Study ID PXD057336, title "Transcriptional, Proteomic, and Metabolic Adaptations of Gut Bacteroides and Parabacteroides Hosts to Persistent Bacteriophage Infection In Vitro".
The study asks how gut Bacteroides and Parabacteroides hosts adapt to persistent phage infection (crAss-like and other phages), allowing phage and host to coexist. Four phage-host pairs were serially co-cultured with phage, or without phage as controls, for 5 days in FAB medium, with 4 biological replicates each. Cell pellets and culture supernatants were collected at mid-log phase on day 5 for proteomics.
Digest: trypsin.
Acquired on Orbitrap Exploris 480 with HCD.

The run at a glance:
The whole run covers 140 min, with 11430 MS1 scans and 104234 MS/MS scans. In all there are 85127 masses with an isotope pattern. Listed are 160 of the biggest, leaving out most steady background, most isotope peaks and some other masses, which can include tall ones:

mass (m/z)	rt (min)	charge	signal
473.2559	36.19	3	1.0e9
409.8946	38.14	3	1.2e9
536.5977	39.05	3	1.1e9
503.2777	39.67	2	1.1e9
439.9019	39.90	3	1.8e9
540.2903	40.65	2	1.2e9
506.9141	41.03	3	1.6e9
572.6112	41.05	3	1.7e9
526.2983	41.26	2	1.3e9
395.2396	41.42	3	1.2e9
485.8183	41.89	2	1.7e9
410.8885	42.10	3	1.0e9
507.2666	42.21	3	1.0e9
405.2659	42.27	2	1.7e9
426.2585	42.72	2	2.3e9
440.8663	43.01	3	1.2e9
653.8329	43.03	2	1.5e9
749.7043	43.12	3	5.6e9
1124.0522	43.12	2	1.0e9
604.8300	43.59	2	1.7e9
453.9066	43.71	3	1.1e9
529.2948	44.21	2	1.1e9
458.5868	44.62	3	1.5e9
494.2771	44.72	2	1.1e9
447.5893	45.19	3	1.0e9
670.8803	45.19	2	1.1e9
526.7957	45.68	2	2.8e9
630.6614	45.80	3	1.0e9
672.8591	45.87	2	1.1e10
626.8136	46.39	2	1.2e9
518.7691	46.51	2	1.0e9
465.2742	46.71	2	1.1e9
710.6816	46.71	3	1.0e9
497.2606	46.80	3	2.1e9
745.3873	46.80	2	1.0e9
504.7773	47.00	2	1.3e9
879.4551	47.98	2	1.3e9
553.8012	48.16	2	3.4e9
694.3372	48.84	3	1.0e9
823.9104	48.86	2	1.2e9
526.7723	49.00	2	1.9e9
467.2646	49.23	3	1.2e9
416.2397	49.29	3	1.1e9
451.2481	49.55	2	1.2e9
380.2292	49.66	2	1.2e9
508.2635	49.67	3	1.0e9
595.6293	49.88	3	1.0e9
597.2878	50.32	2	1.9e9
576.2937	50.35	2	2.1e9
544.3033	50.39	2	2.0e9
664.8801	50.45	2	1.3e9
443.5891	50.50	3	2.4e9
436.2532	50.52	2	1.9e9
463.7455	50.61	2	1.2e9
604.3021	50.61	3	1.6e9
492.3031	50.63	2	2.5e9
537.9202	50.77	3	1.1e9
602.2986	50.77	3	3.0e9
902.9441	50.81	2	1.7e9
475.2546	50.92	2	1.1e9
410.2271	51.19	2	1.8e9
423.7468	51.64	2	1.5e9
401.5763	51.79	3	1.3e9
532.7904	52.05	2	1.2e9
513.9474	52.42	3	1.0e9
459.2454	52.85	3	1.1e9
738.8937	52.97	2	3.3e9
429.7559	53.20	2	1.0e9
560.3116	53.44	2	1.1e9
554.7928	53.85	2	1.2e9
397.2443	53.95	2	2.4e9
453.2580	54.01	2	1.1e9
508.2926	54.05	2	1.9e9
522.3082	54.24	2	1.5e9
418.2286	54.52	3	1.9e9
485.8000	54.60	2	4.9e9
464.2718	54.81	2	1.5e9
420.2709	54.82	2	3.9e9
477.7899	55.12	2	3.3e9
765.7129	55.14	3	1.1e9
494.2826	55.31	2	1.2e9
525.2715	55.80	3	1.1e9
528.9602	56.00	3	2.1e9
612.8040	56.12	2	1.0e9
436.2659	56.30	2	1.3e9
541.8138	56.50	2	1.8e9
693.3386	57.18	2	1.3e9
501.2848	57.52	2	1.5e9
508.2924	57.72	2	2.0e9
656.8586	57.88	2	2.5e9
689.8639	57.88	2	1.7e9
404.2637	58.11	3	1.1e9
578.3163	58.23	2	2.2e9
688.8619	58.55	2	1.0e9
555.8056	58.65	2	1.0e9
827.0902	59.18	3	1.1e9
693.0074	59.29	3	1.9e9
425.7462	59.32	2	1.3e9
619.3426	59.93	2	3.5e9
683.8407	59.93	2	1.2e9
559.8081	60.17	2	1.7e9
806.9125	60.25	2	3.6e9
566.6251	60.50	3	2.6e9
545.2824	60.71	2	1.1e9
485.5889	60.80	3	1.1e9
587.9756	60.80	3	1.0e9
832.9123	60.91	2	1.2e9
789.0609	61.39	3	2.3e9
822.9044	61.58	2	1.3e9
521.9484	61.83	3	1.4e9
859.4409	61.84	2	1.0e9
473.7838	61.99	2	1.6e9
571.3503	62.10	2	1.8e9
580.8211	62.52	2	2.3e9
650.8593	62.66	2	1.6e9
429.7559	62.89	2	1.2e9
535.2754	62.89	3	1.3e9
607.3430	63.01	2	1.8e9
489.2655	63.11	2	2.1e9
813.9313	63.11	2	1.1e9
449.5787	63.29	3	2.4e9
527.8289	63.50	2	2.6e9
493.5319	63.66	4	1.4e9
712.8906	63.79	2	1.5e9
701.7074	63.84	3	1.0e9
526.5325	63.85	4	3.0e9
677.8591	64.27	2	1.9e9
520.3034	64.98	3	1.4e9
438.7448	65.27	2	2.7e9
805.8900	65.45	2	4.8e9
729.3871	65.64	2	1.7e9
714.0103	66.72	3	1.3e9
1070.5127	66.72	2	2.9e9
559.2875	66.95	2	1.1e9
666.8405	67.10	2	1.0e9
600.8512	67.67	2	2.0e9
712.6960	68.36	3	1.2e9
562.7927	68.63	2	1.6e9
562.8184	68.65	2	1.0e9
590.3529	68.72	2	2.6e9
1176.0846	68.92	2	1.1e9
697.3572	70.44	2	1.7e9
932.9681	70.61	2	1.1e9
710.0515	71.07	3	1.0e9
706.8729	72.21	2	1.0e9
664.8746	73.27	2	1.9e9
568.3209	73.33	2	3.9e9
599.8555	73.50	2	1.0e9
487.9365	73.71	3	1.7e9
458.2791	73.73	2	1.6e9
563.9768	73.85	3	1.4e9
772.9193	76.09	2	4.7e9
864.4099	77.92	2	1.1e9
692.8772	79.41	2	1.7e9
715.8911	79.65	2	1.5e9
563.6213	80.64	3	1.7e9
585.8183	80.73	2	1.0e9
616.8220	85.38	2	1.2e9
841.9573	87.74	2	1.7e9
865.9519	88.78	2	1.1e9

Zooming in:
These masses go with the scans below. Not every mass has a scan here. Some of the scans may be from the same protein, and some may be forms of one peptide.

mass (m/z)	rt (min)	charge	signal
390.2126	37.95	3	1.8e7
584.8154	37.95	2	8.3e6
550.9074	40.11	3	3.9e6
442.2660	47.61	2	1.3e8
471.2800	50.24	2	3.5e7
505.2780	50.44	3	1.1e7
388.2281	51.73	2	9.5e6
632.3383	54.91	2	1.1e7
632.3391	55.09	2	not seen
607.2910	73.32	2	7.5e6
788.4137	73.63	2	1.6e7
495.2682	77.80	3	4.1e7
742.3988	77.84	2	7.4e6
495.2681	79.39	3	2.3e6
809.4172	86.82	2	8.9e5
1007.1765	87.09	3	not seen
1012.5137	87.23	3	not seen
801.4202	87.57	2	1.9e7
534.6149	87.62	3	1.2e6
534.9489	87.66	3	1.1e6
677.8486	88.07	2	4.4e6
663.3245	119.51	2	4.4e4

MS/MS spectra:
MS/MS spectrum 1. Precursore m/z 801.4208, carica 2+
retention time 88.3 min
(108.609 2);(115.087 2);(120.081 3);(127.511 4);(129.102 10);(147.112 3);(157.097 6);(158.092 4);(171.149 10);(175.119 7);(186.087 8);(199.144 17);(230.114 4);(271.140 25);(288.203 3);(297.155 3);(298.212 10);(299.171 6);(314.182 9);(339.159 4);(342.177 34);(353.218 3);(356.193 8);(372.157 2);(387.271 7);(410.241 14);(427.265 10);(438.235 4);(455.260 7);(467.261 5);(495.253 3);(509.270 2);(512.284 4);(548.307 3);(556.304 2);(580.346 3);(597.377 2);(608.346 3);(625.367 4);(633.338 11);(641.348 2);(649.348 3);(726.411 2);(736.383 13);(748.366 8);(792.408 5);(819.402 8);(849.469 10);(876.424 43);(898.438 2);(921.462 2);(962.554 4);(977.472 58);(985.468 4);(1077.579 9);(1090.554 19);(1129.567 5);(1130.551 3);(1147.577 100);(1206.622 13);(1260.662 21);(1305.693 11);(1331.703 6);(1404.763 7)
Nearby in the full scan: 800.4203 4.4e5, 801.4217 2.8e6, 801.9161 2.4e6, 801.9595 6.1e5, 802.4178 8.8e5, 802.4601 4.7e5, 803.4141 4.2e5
Peak labels: 175.119 (y1) | 288.203 (y2) | 387.271 (y3) | 633.338 (y5) | 748.366 (y6) | 819.402 (y7) | 876.424 (y8) | 977.472 (y9) | 1090.554 (y10) | 1147.577 (y11) | 1260.662 (y12) | 1331.703 (y13) | 157.097 (b2) | 271.140 (b3) | 342.177 (b4) | 455.260 (b5) | 512.284 (b6) | 625.367 (b7) | 726.411 (b8) | 158.092 (y1-NH3) | 1129.567 (y11-H2O) | 1130.551 (y11-NH3) | 438.235 (b5-NH3) | 495.253 (b6-NH3) | 608.346 (b7-NH3) | 129.102 (a2) | 314.182 (a4) | 427.265 (a5) | 792.408 (precursor-H2O^2) | 186.087 (internal NA) | 230.114 (internal TGA) | 299.171 (internal NAL) | 356.193 (internal NALG)
Suggested sequence: GVNALGLTGADMDVIR, probability 0.99

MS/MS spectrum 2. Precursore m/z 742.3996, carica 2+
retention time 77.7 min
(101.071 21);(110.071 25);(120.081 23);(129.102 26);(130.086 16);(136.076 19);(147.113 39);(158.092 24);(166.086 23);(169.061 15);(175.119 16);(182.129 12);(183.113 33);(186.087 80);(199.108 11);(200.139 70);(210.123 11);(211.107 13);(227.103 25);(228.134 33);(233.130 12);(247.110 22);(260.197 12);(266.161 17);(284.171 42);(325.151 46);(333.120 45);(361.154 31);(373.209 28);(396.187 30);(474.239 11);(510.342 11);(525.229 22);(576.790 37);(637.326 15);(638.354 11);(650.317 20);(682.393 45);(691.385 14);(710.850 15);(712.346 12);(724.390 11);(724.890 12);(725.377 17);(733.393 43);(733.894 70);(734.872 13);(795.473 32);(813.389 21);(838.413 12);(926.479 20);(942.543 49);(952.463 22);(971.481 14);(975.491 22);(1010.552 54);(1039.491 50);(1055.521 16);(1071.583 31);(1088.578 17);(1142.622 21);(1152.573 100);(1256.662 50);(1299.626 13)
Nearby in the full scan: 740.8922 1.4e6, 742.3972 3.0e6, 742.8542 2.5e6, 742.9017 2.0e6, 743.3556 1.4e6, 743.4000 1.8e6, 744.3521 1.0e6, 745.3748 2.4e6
Peak labels: 147.113 (y1) | 284.171 (y2) | 510.342 (y4) | 682.393 (y6) | 795.473 (y7) | 942.543 (y8) | 1071.583 (y9) | 1142.622 (y10) | 1256.662 (y11) | 228.134 (b2) | 129.102 (y1-H2O) | 130.086 (y1-NH3) | 266.161 (y2-H2O) | 210.123 (b2-H2O) | 211.107 (b2-NH3) | 325.151 (b3-NH3) | 396.187 (b4-NH3) | 525.229 (b5-NH3) | 101.071 (a1) | 200.139 (a2) | 733.393 (precursor-H2O^2) | 110.071 (imm. H) | 120.081 (imm. F) | 733.894 (precursor-H2O^2+i)
Suggested sequence: QVNAEFLGDLIHK, probability 0.99
Likely also present: NAM[Oxidation]LSNM[Oxidation]AC[Carbamidomethyl]SLIK [z=2] - 186.087 (b2) | 260.197 (y2) | 333.120 (b3) | 691.385 (y6) | 838.413 (y7) | 952.463 (y8) | 1039.491 (y9) | 1152.573 (y10)

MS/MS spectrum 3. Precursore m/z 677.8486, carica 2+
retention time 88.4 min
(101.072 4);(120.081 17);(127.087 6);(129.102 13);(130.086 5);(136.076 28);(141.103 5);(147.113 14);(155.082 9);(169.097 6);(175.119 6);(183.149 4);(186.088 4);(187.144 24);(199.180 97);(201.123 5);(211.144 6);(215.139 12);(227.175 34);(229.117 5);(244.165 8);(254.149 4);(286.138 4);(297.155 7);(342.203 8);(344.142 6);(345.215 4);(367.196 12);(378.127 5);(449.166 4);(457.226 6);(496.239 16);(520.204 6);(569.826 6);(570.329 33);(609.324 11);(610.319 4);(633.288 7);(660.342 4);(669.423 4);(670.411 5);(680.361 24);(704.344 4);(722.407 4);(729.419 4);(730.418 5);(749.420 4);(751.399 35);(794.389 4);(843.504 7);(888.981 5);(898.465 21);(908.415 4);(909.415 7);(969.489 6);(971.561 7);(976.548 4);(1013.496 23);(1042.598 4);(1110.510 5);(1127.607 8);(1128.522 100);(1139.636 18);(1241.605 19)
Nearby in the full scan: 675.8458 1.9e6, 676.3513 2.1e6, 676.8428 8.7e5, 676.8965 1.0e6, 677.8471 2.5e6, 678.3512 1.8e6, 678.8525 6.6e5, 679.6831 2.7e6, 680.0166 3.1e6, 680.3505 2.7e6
Peak labels: 147.113 (y1) | 367.196 (y3) | 496.239 (y4) | 609.324 (y5) | 680.361 (y6) | 751.399 (y7) | 898.465 (y8) | 1013.496 (y9) | 1128.522 (y10) | 1241.605 (y11) | 227.175 (b2) | 342.203 (b3) | 457.226 (b4) | 129.102 (y1-H2O) | 130.086 (y1-NH3) | 1110.510 (y10-H2O) | 199.180 (a2) | 201.123 (internal LD-CO) | 229.117 (internal LD) | 378.127 (internal DDF) | 449.166 (internal DDFA) | 120.081 (imm. F) | 136.076 (imm. Y)
Suggested sequence: LLDDFAAIEGYK, probability 0.99

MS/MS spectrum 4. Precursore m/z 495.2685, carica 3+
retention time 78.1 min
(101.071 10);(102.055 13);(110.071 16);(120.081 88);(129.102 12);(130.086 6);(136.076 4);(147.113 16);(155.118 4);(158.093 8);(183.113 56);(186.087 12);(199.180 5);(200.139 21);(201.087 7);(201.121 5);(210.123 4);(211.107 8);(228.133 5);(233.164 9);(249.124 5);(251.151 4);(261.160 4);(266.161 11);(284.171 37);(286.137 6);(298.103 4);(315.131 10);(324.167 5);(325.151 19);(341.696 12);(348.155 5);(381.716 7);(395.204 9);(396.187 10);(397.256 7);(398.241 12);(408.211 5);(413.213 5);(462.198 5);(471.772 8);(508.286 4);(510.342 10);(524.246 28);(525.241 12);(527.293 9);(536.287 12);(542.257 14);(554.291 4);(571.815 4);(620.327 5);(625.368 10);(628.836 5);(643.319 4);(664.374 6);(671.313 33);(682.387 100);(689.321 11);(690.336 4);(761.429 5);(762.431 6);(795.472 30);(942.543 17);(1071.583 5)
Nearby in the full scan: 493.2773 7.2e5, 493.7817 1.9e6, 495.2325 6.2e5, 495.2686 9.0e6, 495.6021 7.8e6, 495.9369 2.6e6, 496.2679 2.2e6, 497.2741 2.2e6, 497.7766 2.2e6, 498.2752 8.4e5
Same neutral mass as scan 2, in a different charge state and at about the same time. Recurring here: scan 2's b2, y1, y2, y4, y6, y7, y8 and y9.
Peak labels: 147.113 (y1) | 284.171 (y2) | 397.256 (y3) | 510.342 (y4) | 625.368 (y5) | 682.387 (y6) | 341.696 (y6^2) | 795.472 (y7) | 398.241 (y7^2) | 942.543 (y8) | 471.772 (y8^2) | 1071.583 (y9) | 536.287 (y9^2) | 571.815 (y10^2) | 628.836 (y11^2) | 228.133 (b2) | 413.213 (b4) | 542.257 (b5) | 689.321 (b6) | 129.102 (y1-H2O) | 130.086 (y1-NH3) | 266.161 (y2-H2O) | 664.374 (y6-H2O) | 527.293 (y9-H2O^2) | 620.327 (y11-NH3^2) | 210.123 (b2-H2O) | 211.107 (b2-NH3) | 324.167 (b3-H2O) | 325.151 (b3-NH3) | 395.204 (b4-H2O) | 396.187 (b4-NH3) | 524.246 (b5-H2O) | 671.313 (b6-H2O) | 101.071 (a1) | 200.139 (a2) | 158.093 (internal NA-CO) | 186.087 (internal NA) | 201.087 (internal AE) | 233.164 (internal FL-CO) | 251.151 (internal IH) | 261.160 (internal FL) | 286.137 (internal LGD) | 315.131 (internal NAE) | 348.155 (internal AEF) | 462.198 (internal NAEF) | 102.055 (imm. E) | 110.071 (imm. H) | 120.081 (imm. F)
Suggested sequence: QVNAEFLGDLIHK, probability 0.99

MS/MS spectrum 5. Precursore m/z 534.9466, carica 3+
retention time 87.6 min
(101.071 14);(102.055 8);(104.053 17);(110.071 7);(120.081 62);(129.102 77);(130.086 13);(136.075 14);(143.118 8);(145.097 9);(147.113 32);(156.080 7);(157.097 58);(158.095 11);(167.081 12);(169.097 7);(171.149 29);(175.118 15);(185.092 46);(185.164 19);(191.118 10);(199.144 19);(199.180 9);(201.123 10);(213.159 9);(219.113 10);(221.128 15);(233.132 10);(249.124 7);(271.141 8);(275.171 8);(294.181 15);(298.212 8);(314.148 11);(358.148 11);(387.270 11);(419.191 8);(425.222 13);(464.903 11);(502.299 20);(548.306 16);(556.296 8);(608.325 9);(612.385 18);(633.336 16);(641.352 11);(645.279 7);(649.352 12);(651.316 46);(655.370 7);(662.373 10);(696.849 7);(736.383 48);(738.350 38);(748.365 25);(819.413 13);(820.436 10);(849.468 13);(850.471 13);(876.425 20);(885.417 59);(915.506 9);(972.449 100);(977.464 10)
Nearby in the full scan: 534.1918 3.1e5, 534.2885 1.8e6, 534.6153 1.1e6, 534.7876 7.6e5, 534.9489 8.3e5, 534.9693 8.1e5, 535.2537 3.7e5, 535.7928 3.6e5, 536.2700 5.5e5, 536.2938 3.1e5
Peak labels: 175.118 (y1) | 387.270 (y3) | 502.299 (y4) | 633.336 (y5) | 748.365 (y6) | 819.413 (y7) | 876.425 (y8) | 977.464 (y9) | 157.097 (b2) | 271.141 (b3) | 158.095 (y1-NH3) | 129.102 (a2) | 104.053 (imm. M)
Suggested sequence: GVNALGLTGADMDVIR via the M+1 peak, probability 0.95

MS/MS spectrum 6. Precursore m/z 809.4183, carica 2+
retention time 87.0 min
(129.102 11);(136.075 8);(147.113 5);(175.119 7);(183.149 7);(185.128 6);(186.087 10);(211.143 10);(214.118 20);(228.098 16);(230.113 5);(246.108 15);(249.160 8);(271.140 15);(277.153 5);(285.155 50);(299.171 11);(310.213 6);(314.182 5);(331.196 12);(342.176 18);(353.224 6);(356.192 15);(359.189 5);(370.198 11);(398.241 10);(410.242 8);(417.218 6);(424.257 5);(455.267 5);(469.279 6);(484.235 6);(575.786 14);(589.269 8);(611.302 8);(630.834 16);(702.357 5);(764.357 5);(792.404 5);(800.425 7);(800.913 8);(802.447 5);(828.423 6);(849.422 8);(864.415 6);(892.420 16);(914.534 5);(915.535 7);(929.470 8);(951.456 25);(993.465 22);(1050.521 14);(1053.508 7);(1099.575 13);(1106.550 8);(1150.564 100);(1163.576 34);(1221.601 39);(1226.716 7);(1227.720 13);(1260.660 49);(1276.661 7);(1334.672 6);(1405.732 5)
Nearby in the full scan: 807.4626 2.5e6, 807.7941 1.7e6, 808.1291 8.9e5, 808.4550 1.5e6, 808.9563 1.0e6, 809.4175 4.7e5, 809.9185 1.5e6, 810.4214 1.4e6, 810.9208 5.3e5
Compared with scan 1, this peptide measures about 16.00 Da heavier. Shared peaks include that scan's b3, b4, b5 and y1. Moved by the same mass: that scan's y6 to 764.357, y8 to 892.420, y9 to 993.465, y10 to 1106.550, y11 to 1163.576.
Peak labels: 175.119 (y1) | 764.357 (y6) | 892.420 (y8) | 993.465 (y9) | 1106.550 (y10) | 1163.576 (y11) | 1276.661 (y12) | 271.140 (b3) | 342.176 (b4) | 455.267 (b5) | 828.423 (y8-CH4SO) | 929.470 (y9-CH4SO) | 1099.575 (y11-CH4SO) | 129.102 (a2) | 314.182 (a4) | 800.425 (precursor-H2O^2) | 800.913 (precursor-NH3^2)
Suggested sequence: GVNALGLTGADM[Oxidation]DVIR, probability 0.99

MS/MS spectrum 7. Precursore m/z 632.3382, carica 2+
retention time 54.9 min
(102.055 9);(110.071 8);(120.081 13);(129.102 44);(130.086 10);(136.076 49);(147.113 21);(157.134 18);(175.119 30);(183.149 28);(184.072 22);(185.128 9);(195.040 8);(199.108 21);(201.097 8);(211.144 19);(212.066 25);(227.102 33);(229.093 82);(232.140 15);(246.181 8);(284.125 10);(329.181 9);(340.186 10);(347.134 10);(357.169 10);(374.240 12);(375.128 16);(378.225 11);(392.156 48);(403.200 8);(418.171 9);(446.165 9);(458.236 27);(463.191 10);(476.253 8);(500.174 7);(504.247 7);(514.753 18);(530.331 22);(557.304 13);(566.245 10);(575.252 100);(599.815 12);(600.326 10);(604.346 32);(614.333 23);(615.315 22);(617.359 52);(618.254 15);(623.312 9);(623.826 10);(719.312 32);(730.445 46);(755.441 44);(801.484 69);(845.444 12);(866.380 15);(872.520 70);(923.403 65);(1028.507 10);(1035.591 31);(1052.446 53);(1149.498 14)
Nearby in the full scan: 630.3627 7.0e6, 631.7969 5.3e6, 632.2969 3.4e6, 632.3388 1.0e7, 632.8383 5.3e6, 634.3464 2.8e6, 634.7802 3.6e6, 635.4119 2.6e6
Peak labels: 147.113 (y1) | 246.181 (y2) | 374.240 (y3) | 530.331 (y5) | 617.359 (y6) | 730.445 (y7) | 801.484 (y8) | 872.520 (y9) | 1035.591 (y10) | 229.093 (b2) | 392.156 (b3) | 463.191 (b4) | 129.102 (y1-H2O) | 130.086 (y1-NH3) | 212.066 (b2-NH3) | 375.128 (b3-NH3) | 446.165 (b4-NH3) | 201.097 (a2) | 623.826 (precursor-NH3^2) | 157.134 (internal AL-CO) | 185.128 (internal AL) | 329.181 (internal ALSG) | 136.076 (imm. Y)
Suggested sequence: NNYAALSGVQVK, probability 0.99

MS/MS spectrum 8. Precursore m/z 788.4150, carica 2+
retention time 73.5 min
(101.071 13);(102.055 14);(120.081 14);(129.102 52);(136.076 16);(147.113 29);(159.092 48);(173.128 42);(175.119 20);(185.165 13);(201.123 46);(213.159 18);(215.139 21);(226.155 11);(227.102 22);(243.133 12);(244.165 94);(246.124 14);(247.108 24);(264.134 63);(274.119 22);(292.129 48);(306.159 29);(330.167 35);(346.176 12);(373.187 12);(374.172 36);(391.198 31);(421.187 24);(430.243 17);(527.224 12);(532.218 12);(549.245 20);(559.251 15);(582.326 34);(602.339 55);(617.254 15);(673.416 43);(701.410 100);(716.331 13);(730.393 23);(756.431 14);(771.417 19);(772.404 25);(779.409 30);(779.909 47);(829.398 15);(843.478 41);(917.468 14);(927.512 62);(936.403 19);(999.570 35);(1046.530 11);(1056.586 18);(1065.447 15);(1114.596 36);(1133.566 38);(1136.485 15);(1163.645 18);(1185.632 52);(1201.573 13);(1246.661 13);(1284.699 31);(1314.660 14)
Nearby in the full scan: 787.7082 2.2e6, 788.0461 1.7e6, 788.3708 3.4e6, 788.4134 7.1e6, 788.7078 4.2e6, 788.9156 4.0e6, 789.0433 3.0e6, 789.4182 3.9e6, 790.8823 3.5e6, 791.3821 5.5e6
Peak labels: 147.113 (y1) | 244.165 (y2) | 602.339 (y6) | 730.393 (y7) | 843.478 (y8) | 999.570 (y10) | 1114.596 (y11) | 1185.632 (y12) | 1284.699 (y13) | 292.129 (b2) | 391.198 (b3) | 129.102 (y1-H2O) | 226.155 (y2-H2O) | 274.119 (b2-H2O) | 373.187 (b3-H2O) | 374.172 (b3-NH3) | 559.251 (b5-H2O) | 617.254 (b6-NH3) | 716.331 (b7-NH3) | 1201.573 (b12-H2O) | 1314.660 (b13-H2O) | 101.071 (a1) | 264.134 (a2) | 779.409 (precursor-H2O^2) | 779.909 (precursor-NH3^2) | 185.165 (internal VI-CO) | 213.159 (internal VI) | 136.076 (imm. Y)
Suggested sequence: QYVADGVIQGGMIPK, probability 0.99
Likely also present: RGVAAFVPEWNAENC[Carbamidomethyl]IQC[Carbamidomethyl]NK [z=3] - 421.187 (y3) | 549.245 (y4) | 701.410 (b7) | 927.512 (b9) | 936.403 (y7) | 1065.447 (y8) | 1136.485 (y9)

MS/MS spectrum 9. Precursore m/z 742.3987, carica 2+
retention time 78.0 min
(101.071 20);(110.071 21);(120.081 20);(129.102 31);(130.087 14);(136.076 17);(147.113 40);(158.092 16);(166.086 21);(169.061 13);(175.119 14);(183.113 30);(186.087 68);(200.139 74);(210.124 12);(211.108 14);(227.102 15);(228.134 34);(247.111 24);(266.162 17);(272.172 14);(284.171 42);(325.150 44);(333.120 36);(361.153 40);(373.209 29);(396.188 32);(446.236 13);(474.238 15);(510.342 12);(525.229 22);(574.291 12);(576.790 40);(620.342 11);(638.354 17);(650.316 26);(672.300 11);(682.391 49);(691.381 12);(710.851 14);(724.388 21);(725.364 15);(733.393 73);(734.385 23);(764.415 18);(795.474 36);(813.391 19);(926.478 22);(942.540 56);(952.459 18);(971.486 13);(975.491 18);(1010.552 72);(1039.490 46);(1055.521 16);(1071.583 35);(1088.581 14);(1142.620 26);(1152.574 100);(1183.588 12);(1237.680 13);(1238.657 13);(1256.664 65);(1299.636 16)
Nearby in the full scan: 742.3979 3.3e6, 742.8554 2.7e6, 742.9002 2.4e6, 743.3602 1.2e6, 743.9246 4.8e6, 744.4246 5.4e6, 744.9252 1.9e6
Same neutral mass as scan 4, in a different charge state and at about the same time. Shared peaks include scan 4's b2, y1, y2, y4, y6, y7, y8 and y9.
Peak labels: 147.113 (y1) | 284.171 (y2) | 510.342 (y4) | 682.391 (y6) | 795.474 (y7) | 942.540 (y8) | 1071.583 (y9) | 1142.620 (y10) | 1256.664 (y11) | 228.134 (b2) | 129.102 (y1-H2O) | 130.087 (y1-NH3) | 266.162 (y2-H2O) | 1238.657 (y11-H2O) | 210.124 (b2-H2O) | 211.108 (b2-NH3) | 325.150 (b3-NH3) | 396.188 (b4-NH3) | 525.229 (b5-NH3) | 672.300 (b6-NH3) | 101.071 (a1) | 200.139 (a2) | 733.393 (precursor-H2O^2) | 110.071 (imm. H) | 120.081 (imm. F)
Suggested sequence: QVNAEFLGDLIHK, probability 0.99
Likely also present: NAM[Oxidation]LSNM[Oxidation]AC[Carbamidomethyl]SLIK [z=2] - 186.087 (b2) | 333.120 (b3) | 620.342 (y5) | 691.381 (y6) | 952.459 (y8) | 1039.490 (y9) | 1152.574 (y10)

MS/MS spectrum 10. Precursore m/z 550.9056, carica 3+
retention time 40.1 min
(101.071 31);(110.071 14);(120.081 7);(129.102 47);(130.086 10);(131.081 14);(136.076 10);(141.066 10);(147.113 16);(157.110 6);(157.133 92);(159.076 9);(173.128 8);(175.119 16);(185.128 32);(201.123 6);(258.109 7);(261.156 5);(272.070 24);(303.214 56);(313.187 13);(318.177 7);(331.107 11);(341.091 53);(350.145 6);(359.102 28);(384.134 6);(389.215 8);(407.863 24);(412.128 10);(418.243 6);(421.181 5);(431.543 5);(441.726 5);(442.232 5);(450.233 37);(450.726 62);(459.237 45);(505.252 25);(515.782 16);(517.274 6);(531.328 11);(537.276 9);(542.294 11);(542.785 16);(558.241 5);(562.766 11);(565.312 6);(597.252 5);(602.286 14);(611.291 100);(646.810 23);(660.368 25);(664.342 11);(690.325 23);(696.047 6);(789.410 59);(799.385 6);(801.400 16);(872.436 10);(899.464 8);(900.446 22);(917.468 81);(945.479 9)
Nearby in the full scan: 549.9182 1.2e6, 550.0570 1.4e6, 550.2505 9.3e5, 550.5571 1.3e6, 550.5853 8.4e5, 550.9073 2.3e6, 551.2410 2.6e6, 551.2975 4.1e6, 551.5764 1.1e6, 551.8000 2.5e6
Peak labels: 147.113 (y1) | 261.156 (y2) | 131.081 (y2^2) | 318.177 (y3) | 389.215 (y4) | 517.274 (y5) | 664.342 (y6) | 801.400 (y7) | 872.436 (y8) | 505.252 (y9^2) | 562.766 (y10^2) | 611.291 (y11^2) | 646.810 (y12^2) | 690.325 (y13^2) | 272.070 (b3) | 359.102 (b4) | 129.102 (y1-H2O) | 130.086 (y1-NH3) | 602.286 (y11-H2O^2) | 341.091 (b4-H2O) | 412.128 (b5-H2O) | 331.107 (a4) | 350.145 (internal PDH) | 421.181 (internal APDH) | 558.241 (internal PDHAH) | 101.071 (imm. Q) | 110.071 (imm. H) | 120.081 (imm. F)
Suggested sequence: C[Pyro-carbamidomethyl]GASAPDHAHFQAGNK, probability 0.70; alternatively anything else, probability 0.30

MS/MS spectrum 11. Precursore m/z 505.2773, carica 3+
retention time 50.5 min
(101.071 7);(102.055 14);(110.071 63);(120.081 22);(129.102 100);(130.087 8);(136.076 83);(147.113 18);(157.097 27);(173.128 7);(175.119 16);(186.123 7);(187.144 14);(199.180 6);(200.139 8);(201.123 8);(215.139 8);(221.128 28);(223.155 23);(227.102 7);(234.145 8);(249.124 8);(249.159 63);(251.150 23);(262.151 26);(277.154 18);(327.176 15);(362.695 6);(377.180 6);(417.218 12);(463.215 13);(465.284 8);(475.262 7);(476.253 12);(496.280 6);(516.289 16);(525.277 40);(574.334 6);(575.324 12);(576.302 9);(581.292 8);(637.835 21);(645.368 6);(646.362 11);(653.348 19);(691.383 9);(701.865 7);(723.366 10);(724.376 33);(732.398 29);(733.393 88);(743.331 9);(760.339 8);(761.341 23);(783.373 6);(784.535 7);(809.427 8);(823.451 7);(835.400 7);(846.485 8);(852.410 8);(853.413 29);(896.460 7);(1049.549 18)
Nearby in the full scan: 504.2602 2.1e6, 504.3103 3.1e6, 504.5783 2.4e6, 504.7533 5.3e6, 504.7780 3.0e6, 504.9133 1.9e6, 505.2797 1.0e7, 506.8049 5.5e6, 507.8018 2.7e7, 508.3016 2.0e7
Peak labels: 175.119 (y1) | 417.218 (y3) | 516.289 (y4) | 653.348 (y5) | 327.176 (y5^2) | 724.376 (y6) | 362.695 (y6^2) | 823.451 (y7) | 1049.549 (y9) | 525.277 (y9^2) | 251.150 (b2) | 465.284 (b4) | 691.383 (b6) | 223.155 (a2) | 101.071 (imm. Q) | 102.055 (imm. E) | 110.071 (imm. H)
Suggested sequence: HLTIPEVAHVNQR, probability 0.99
Likely also present: YLSAVVNSR [z=2] - 262.151 (y2) | 277.154 (b2) | 475.262 (y4) | 574.334 (y5) | 645.368 (y6) | 732.398 (y7)

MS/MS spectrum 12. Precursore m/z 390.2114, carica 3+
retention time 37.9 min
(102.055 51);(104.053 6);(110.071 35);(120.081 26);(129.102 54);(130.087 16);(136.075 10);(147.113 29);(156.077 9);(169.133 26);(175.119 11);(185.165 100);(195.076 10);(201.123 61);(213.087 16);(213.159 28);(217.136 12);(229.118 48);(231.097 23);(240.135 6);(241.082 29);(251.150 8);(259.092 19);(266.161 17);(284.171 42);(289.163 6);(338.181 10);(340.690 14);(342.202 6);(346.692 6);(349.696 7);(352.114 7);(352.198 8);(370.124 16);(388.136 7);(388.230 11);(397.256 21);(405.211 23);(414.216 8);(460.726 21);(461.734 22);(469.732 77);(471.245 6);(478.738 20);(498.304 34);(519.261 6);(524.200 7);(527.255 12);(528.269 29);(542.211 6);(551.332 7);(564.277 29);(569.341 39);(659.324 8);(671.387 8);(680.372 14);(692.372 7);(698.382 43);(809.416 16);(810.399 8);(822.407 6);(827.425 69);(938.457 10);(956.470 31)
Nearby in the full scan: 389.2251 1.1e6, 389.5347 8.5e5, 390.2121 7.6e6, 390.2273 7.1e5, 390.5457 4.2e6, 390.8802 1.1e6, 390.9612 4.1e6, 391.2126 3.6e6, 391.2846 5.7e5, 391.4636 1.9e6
Peak labels: 147.113 (y1) | 284.171 (y2) | 397.256 (y3) | 498.304 (y4) | 569.341 (y5) | 698.382 (y6) | 349.696 (y6^2) | 827.425 (y7) | 414.216 (y7^2) | 956.470 (y8) | 478.738 (y8^2) | 528.269 (y9^2) | 213.159 (b2) | 342.202 (b3) | 471.245 (b4) | 129.102 (y1-H2O) | 130.087 (y1-NH3) | 266.161 (y2-H2O) | 551.332 (y5-H2O) | 680.372 (y6-H2O) | 340.690 (y6-H2O^2) | 809.416 (y7-H2O) | 810.399 (y7-NH3) | 405.211 (y7-H2O^2) | 938.457 (y8-H2O) | 469.732 (y8-H2O^2) | 519.261 (y9-H2O^2) | 185.165 (a2) | 201.123 (internal VE-CO) | 229.118 (internal VE) | 231.097 (internal EE-CO) | 241.082 (internal EE-H2O) | 251.150 (internal LH) | 259.092 (internal EE) | 352.198 (internal TLH) | 370.124 (internal EEE-H2O) | 388.136 (internal EEE) | 102.055 (imm. E) | 110.071 (imm. H)
Suggested sequence: IVEEEATLHK, probability 0.99

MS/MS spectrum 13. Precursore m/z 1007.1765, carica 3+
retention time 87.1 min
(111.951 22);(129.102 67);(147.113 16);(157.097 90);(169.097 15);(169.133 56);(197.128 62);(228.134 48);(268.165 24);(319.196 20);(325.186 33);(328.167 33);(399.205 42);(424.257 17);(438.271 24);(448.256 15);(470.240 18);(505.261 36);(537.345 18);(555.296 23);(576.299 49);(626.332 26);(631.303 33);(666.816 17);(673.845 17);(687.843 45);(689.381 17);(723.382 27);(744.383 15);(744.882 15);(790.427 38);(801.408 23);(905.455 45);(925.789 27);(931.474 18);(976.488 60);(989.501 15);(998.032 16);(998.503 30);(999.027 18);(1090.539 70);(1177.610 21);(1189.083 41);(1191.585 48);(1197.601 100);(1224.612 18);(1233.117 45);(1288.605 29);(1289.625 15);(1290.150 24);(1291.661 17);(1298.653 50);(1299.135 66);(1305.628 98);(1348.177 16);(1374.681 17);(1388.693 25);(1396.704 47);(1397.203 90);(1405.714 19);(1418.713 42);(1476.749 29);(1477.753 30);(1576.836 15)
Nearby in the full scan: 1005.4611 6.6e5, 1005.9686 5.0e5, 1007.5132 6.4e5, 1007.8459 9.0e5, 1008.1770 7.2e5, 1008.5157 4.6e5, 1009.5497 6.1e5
Peak labels: 147.113 (y1) | 319.196 (y3) | 505.261 (y5) | 576.299 (y6) | 689.381 (y7) | 790.427 (y8) | 905.455 (y9) | 976.488 (y10) | 1090.539 (y11) | 1191.585 (y12) | 1305.628 (y13) | 1418.713 (y14) | 1197.601 (y24^2) | 1233.117 (y25^2) | 1348.177 (y27^2) | 1396.704 (y28^2) | 157.097 (b2) | 228.134 (b3) | 325.186 (b4) | 424.257 (b5) | 555.296 (b6) | 626.332 (b7) | 723.382 (b8) | 1374.681 (b15) | 687.843 (b15^2) | 801.408 (b17^2) | 1288.605 (y13-NH3) | 1189.083 (y24-NH3^2) | 1224.612 (y25-NH3^2) | 1289.625 (y26-H2O^2) | 129.102 (a2) | 169.097 (internal AP) | 169.133 (internal PV-CO) | 197.128 (internal PV) | 268.165 (internal VAP) | 328.167 (internal PVM) | 399.205 (internal APVM) | 1397.203 (y28^2+i)
Suggested sequence: GVAPVMAPLTHDGAGNLLNTNADTIAGETAK, probability 0.99

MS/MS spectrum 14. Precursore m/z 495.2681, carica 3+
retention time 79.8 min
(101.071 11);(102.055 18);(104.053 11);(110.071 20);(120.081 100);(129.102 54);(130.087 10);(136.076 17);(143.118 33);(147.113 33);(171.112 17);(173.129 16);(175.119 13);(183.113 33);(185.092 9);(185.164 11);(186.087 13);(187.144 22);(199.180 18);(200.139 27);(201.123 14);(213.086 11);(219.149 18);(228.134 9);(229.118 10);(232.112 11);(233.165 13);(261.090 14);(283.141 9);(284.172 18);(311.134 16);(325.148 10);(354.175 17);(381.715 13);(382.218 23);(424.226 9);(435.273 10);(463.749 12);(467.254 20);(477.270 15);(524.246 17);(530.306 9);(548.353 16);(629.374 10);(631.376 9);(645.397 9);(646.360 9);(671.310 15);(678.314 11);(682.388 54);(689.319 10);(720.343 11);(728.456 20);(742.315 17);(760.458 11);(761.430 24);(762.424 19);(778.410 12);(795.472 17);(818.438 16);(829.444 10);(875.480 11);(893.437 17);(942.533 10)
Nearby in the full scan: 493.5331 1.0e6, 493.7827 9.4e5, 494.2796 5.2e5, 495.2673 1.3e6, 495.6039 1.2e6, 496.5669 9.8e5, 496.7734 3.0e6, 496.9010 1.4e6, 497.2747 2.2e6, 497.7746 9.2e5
Same neutral mass as scan 9, at another charge, but 2 min later. Shared peaks include scan 9's b2, y1, y2, y6, y7 and y8.
Peak labels: 147.113 (y1) | 284.172 (y2) | 682.388 (y6) | 795.472 (y7) | 942.533 (y8) | 228.134 (b2) | 689.319 (b6) | 129.102 (y1-H2O) | 130.087 (y1-NH3) | 325.148 (b3-NH3) | 524.246 (b5-H2O) | 671.310 (b6-H2O) | 101.071 (a1) | 200.139 (a2) | 102.055 (imm. E) | 110.071 (imm. H) | 120.081 (imm. F)
Suggested sequence: QVNAEFLGDLIHK, probability 0.99

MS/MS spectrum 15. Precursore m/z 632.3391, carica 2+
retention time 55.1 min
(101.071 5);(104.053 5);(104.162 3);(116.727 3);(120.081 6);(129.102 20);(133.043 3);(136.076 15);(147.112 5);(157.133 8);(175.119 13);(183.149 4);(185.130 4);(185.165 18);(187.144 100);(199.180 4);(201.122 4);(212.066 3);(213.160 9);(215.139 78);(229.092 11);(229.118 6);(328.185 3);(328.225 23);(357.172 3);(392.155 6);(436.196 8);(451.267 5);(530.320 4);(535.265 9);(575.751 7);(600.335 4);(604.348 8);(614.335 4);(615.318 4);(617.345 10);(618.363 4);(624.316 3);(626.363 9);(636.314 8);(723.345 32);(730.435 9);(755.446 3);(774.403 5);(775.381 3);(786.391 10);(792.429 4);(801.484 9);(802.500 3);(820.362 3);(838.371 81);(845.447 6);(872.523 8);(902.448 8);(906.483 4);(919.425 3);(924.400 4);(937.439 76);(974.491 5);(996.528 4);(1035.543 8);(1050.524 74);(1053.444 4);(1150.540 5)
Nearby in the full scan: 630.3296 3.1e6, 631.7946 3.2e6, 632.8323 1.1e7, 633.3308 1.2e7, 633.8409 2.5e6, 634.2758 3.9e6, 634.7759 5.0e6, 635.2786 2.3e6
Same precursor as scan 7 and at about the same time. Recurring here: scan 7's b2, b3, y1, y5, y7, y8 and y9.
Peak labels: 147.112 (y1) | 530.320 (y5) | 730.435 (y7) | 801.484 (y8) | 872.523 (y9) | 229.092 (b2) | 392.155 (b3) | 129.102 (y1-H2O) | 600.335 (y6-NH3) | 212.066 (b2-NH3) | 101.071 (imm. Q) | 136.076 (imm. Y)
Suggested sequence: NNYAALSGVQVK, probability 0.90
Likely also present: TIIVDSTVTC[Carbamidomethyl]R [z=2] - 175.119 (y1) | 215.139 (b2) | 328.225 (b3) | 436.196 (y3) | 535.265 (y4) | 636.314 (y5) | 723.345 (y6) | 838.371 (y7) | 937.439 (y8) | 1050.524 (y9)

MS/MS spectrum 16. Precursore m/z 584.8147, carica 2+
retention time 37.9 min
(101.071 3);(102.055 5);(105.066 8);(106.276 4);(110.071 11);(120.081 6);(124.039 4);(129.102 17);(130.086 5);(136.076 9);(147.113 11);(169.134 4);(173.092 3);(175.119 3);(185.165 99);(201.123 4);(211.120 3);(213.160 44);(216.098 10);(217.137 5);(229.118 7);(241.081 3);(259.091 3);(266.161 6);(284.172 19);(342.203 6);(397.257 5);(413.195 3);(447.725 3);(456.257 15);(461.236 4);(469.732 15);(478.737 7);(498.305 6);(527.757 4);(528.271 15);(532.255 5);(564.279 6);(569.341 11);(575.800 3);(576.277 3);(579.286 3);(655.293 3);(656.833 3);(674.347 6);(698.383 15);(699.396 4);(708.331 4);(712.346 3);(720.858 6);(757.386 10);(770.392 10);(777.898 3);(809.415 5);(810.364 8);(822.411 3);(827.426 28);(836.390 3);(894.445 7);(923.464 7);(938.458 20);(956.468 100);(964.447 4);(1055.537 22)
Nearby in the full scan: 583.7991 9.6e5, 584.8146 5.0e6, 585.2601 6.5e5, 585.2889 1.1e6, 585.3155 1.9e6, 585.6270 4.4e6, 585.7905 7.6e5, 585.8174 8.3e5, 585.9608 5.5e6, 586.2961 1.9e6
The same neutral mass as scan 12, at another charge and at about the same time. Shared peaks include that scan's y3, y4, y5, y6, y7, y8, y8^2 and y9^2.
Peak labels: 147.113 (y1) | 284.172 (y2) | 397.257 (y3) | 498.305 (y4) | 569.341 (y5) | 698.383 (y6) | 827.426 (y7) | 956.468 (y8) | 478.737 (y8^2) | 1055.537 (y9) | 528.271 (y9^2) | 213.160 (b2) | 342.203 (b3) | 129.102 (y1-H2O) | 130.086 (y1-NH3) | 266.161 (y2-H2O) | 809.415 (y7-H2O) | 938.458 (y8-H2O) | 469.732 (y8-H2O^2) | 185.165 (a2) | 173.092 (internal AT) | 201.123 (internal VE-CO) | 229.118 (internal VE) | 241.081 (internal EE-H2O) | 259.091 (internal EE) | 102.055 (imm. E) | 110.071 (imm. H)
Suggested sequence: IVEEEATLHK, probability 0.99

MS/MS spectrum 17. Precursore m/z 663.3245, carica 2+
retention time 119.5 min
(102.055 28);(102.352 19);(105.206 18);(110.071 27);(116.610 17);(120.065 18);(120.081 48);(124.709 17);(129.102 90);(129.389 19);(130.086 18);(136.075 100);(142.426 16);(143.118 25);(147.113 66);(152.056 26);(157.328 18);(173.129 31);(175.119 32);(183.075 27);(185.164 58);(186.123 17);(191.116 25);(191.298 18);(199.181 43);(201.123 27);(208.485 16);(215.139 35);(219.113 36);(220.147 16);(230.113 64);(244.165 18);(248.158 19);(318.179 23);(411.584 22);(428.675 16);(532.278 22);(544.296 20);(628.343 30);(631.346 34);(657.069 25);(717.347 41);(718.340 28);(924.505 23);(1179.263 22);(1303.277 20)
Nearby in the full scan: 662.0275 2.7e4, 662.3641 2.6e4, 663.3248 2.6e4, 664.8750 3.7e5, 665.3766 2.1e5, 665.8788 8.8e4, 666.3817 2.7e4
Peak labels: none made
Suggested sequence: no reliable match

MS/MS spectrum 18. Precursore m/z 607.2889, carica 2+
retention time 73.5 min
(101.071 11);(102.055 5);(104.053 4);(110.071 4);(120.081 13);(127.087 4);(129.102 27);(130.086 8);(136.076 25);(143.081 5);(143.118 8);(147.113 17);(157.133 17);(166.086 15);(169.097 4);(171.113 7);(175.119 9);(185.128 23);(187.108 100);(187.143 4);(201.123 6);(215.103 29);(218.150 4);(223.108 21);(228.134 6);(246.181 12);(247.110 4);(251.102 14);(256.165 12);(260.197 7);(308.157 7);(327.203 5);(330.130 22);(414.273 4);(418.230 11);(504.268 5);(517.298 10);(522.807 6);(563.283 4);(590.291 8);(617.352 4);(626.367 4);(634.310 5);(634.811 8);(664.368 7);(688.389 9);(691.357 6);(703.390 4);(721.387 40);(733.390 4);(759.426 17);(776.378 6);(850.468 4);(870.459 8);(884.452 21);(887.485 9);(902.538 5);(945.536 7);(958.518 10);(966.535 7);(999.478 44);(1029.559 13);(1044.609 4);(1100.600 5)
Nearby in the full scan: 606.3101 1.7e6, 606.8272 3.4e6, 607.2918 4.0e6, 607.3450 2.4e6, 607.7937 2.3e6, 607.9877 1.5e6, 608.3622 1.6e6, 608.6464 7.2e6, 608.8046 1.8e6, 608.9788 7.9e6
Peak labels: 147.113 (y1) | 246.181 (y2) | 418.230 (y4) | 517.298 (y5) | 664.368 (y6) | 721.387 (y7) | 884.452 (y8) | 999.478 (y9) | 215.103 (b2) | 330.130 (b3) | 129.102 (y1-H2O) | 130.086 (y1-NH3) | 187.108 (a2) | 120.081 (imm. F) | 136.076 (imm. Y)
Suggested sequence: DVDYGFVGDVK, probability 0.99
Likely also present: LAAAQAAIEDLK [z=2] - 185.128 (b2) | 256.165 (b3) | 260.197 (y2) | 327.203 (b4) | 504.268 (y4) | 617.352 (y5) | 688.389 (y6) | 759.426 (y7) | 887.485 (y8) | 958.518 (y9) | 1029.559 (y10) | 1100.600 (y11)

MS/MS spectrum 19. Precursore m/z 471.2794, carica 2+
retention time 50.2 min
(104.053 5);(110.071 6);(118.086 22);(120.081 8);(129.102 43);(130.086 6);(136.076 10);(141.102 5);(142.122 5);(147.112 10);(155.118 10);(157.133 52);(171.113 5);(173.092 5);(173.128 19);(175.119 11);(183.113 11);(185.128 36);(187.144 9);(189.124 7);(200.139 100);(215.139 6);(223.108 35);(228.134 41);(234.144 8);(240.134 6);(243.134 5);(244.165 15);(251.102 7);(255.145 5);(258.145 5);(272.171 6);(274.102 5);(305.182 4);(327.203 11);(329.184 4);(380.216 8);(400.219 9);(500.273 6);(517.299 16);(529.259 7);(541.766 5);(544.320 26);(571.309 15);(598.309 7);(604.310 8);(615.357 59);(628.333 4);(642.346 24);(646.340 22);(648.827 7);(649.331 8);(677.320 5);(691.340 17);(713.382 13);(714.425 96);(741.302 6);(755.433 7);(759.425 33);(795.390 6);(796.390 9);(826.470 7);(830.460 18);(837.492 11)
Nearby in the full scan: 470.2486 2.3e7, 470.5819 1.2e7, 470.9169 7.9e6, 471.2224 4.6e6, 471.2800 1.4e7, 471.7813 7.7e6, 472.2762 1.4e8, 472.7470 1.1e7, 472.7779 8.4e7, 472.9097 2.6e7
Peak labels: 175.119 (y1) | 544.320 (y5) | 615.357 (y6) | 714.425 (y7) | 228.134 (b2) | 327.203 (b3) | 200.139 (a2)
Suggested sequence: NIVAGLQAR, probability 0.55; alternatively anything else, probability 0.45
Likely also present: LAIEKEAAV [z=2] - 118.086 (y1) | 185.128 (b2) | 189.124 (y2) | 517.299 (y5) | 646.340 (y6) | 755.433 (b7) | 759.425 (y7) | 826.470 (b8) | 830.460 (y8)

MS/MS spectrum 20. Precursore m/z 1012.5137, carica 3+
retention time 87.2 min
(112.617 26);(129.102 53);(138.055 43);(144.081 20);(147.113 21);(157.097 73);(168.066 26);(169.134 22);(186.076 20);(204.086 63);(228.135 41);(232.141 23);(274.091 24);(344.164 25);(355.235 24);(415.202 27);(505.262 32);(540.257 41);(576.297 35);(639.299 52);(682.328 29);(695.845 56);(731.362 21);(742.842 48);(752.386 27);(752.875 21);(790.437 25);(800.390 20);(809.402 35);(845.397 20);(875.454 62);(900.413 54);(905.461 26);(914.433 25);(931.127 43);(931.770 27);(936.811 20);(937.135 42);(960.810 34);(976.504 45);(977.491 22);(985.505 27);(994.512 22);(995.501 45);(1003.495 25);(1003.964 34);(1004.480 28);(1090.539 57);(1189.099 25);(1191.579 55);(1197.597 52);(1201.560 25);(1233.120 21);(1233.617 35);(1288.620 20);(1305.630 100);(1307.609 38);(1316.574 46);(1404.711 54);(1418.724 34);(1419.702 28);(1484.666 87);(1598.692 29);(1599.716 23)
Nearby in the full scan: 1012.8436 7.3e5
Against scan 13, the neutral mass is about 16.01 Da heavier. The peaks in common include scan 13's y9, y10, y11, y12, y13, y14, y24^2 and y25^2. Moved by the same mass, divided by the ion's charge: that scan's b15^2 to 695.845, b17^2 to 809.402, y28^2 to 1404.711.
Peak labels: 147.113 (y1) | 505.262 (y5) | 576.297 (y6) | 790.437 (y8) | 905.461 (y9) | 976.504 (y10) | 1090.539 (y11) | 1191.579 (y12) | 1305.630 (y13) | 1418.724 (y14) | 1197.597 (y24^2) | 1233.120 (y25^2) | 1404.711 (y28^2) | 157.097 (b2) | 228.135 (b3) | 695.845 (b15^2) | 752.875 (b16^2) | 809.402 (b17^2) | 1288.620 (y13-NH3) | 1189.099 (y24-NH3^2) | 800.390 (b17-H2O^2) | 129.102 (a2) | 344.164 (internal PVM[Oxidation]) | 415.202 (internal APVM[Oxidation]) | 1233.617 (y25^2+i)
Suggested sequence: GVAPVM[Oxidation]APLTHDGAGNLLNTNADTIAGETAK, probability 0.90

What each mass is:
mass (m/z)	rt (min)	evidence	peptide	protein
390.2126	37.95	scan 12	IVEEEATLHK	argB
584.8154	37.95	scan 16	IVEEEATLHK	argB
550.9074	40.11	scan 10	C[Pyro-carbamidomethyl]GASAPDHAHFQAGNK (uncertain)	GDP-D-glucose phosphorylase 1 (A0A6N2X5T5), if the peptide is right
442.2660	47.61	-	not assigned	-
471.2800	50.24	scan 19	NIVAGLQAR (uncertain)	argB, if the peptide is right
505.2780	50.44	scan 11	HLTIPEVAHVNQR	GDP-D-glucose phosphorylase 1 (A0A6N2X5T5)
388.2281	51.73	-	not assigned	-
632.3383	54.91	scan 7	NNYAALSGVQVK	GDP-D-glucose phosphorylase 1 (A0A6N2X5T5)
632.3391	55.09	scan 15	NNYAALSGVQVK	GDP-D-glucose phosphorylase 1 (A0A6N2X5T5)
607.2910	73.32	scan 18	DVDYGFVGDVK	argB
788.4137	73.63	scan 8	QYVADGVIQGGMIPK	argB
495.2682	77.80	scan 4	QVNAEFLGDLIHK	argB
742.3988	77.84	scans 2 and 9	QVNAEFLGDLIHK	argB
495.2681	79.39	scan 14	QVNAEFLGDLIHK	argB
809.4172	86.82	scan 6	GVNALGLTGADM[Oxidation]DVIR	argB
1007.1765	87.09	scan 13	GVAPVMAPLTHDGAGNLLNTNADTIAGETAK	argB
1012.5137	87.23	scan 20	GVAPVM[Oxidation]APLTHDGAGNLLNTNADTIAGETAK	argB
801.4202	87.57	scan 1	GVNALGLTGADMDVIR	argB
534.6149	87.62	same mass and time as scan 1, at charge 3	GVNALGLTGADMDVIR	argB
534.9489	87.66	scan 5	GVNALGLTGADMDVIR via the M+1 peak	argB
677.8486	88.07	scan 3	LLDDFAAIEGYK	argB
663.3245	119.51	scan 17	not assigned	-

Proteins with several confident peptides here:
- Scans 1, 2, 3, 4, 5, 6, 8, 9, 12, 13, 14, 16, 18 and 20: 7 peptides of Acetylglutamate kinase (argB, A0A415NFL9, Bacteroides intestinalis). These scans cover residues 14-35, 93-108, 116-170 and 210-224 of its 257 residues. Scan 19 may belong here too.
- Scans 7, 11 and 15: 2 peptides of GDP-D-glucose phosphorylase 1 (BILFYP9_04230, A0A6N2X5T5, Bacteroides intestinalis). These scans cover residues 21-32 and 100-112 of its 310 residues. Scan 10 may belong here too.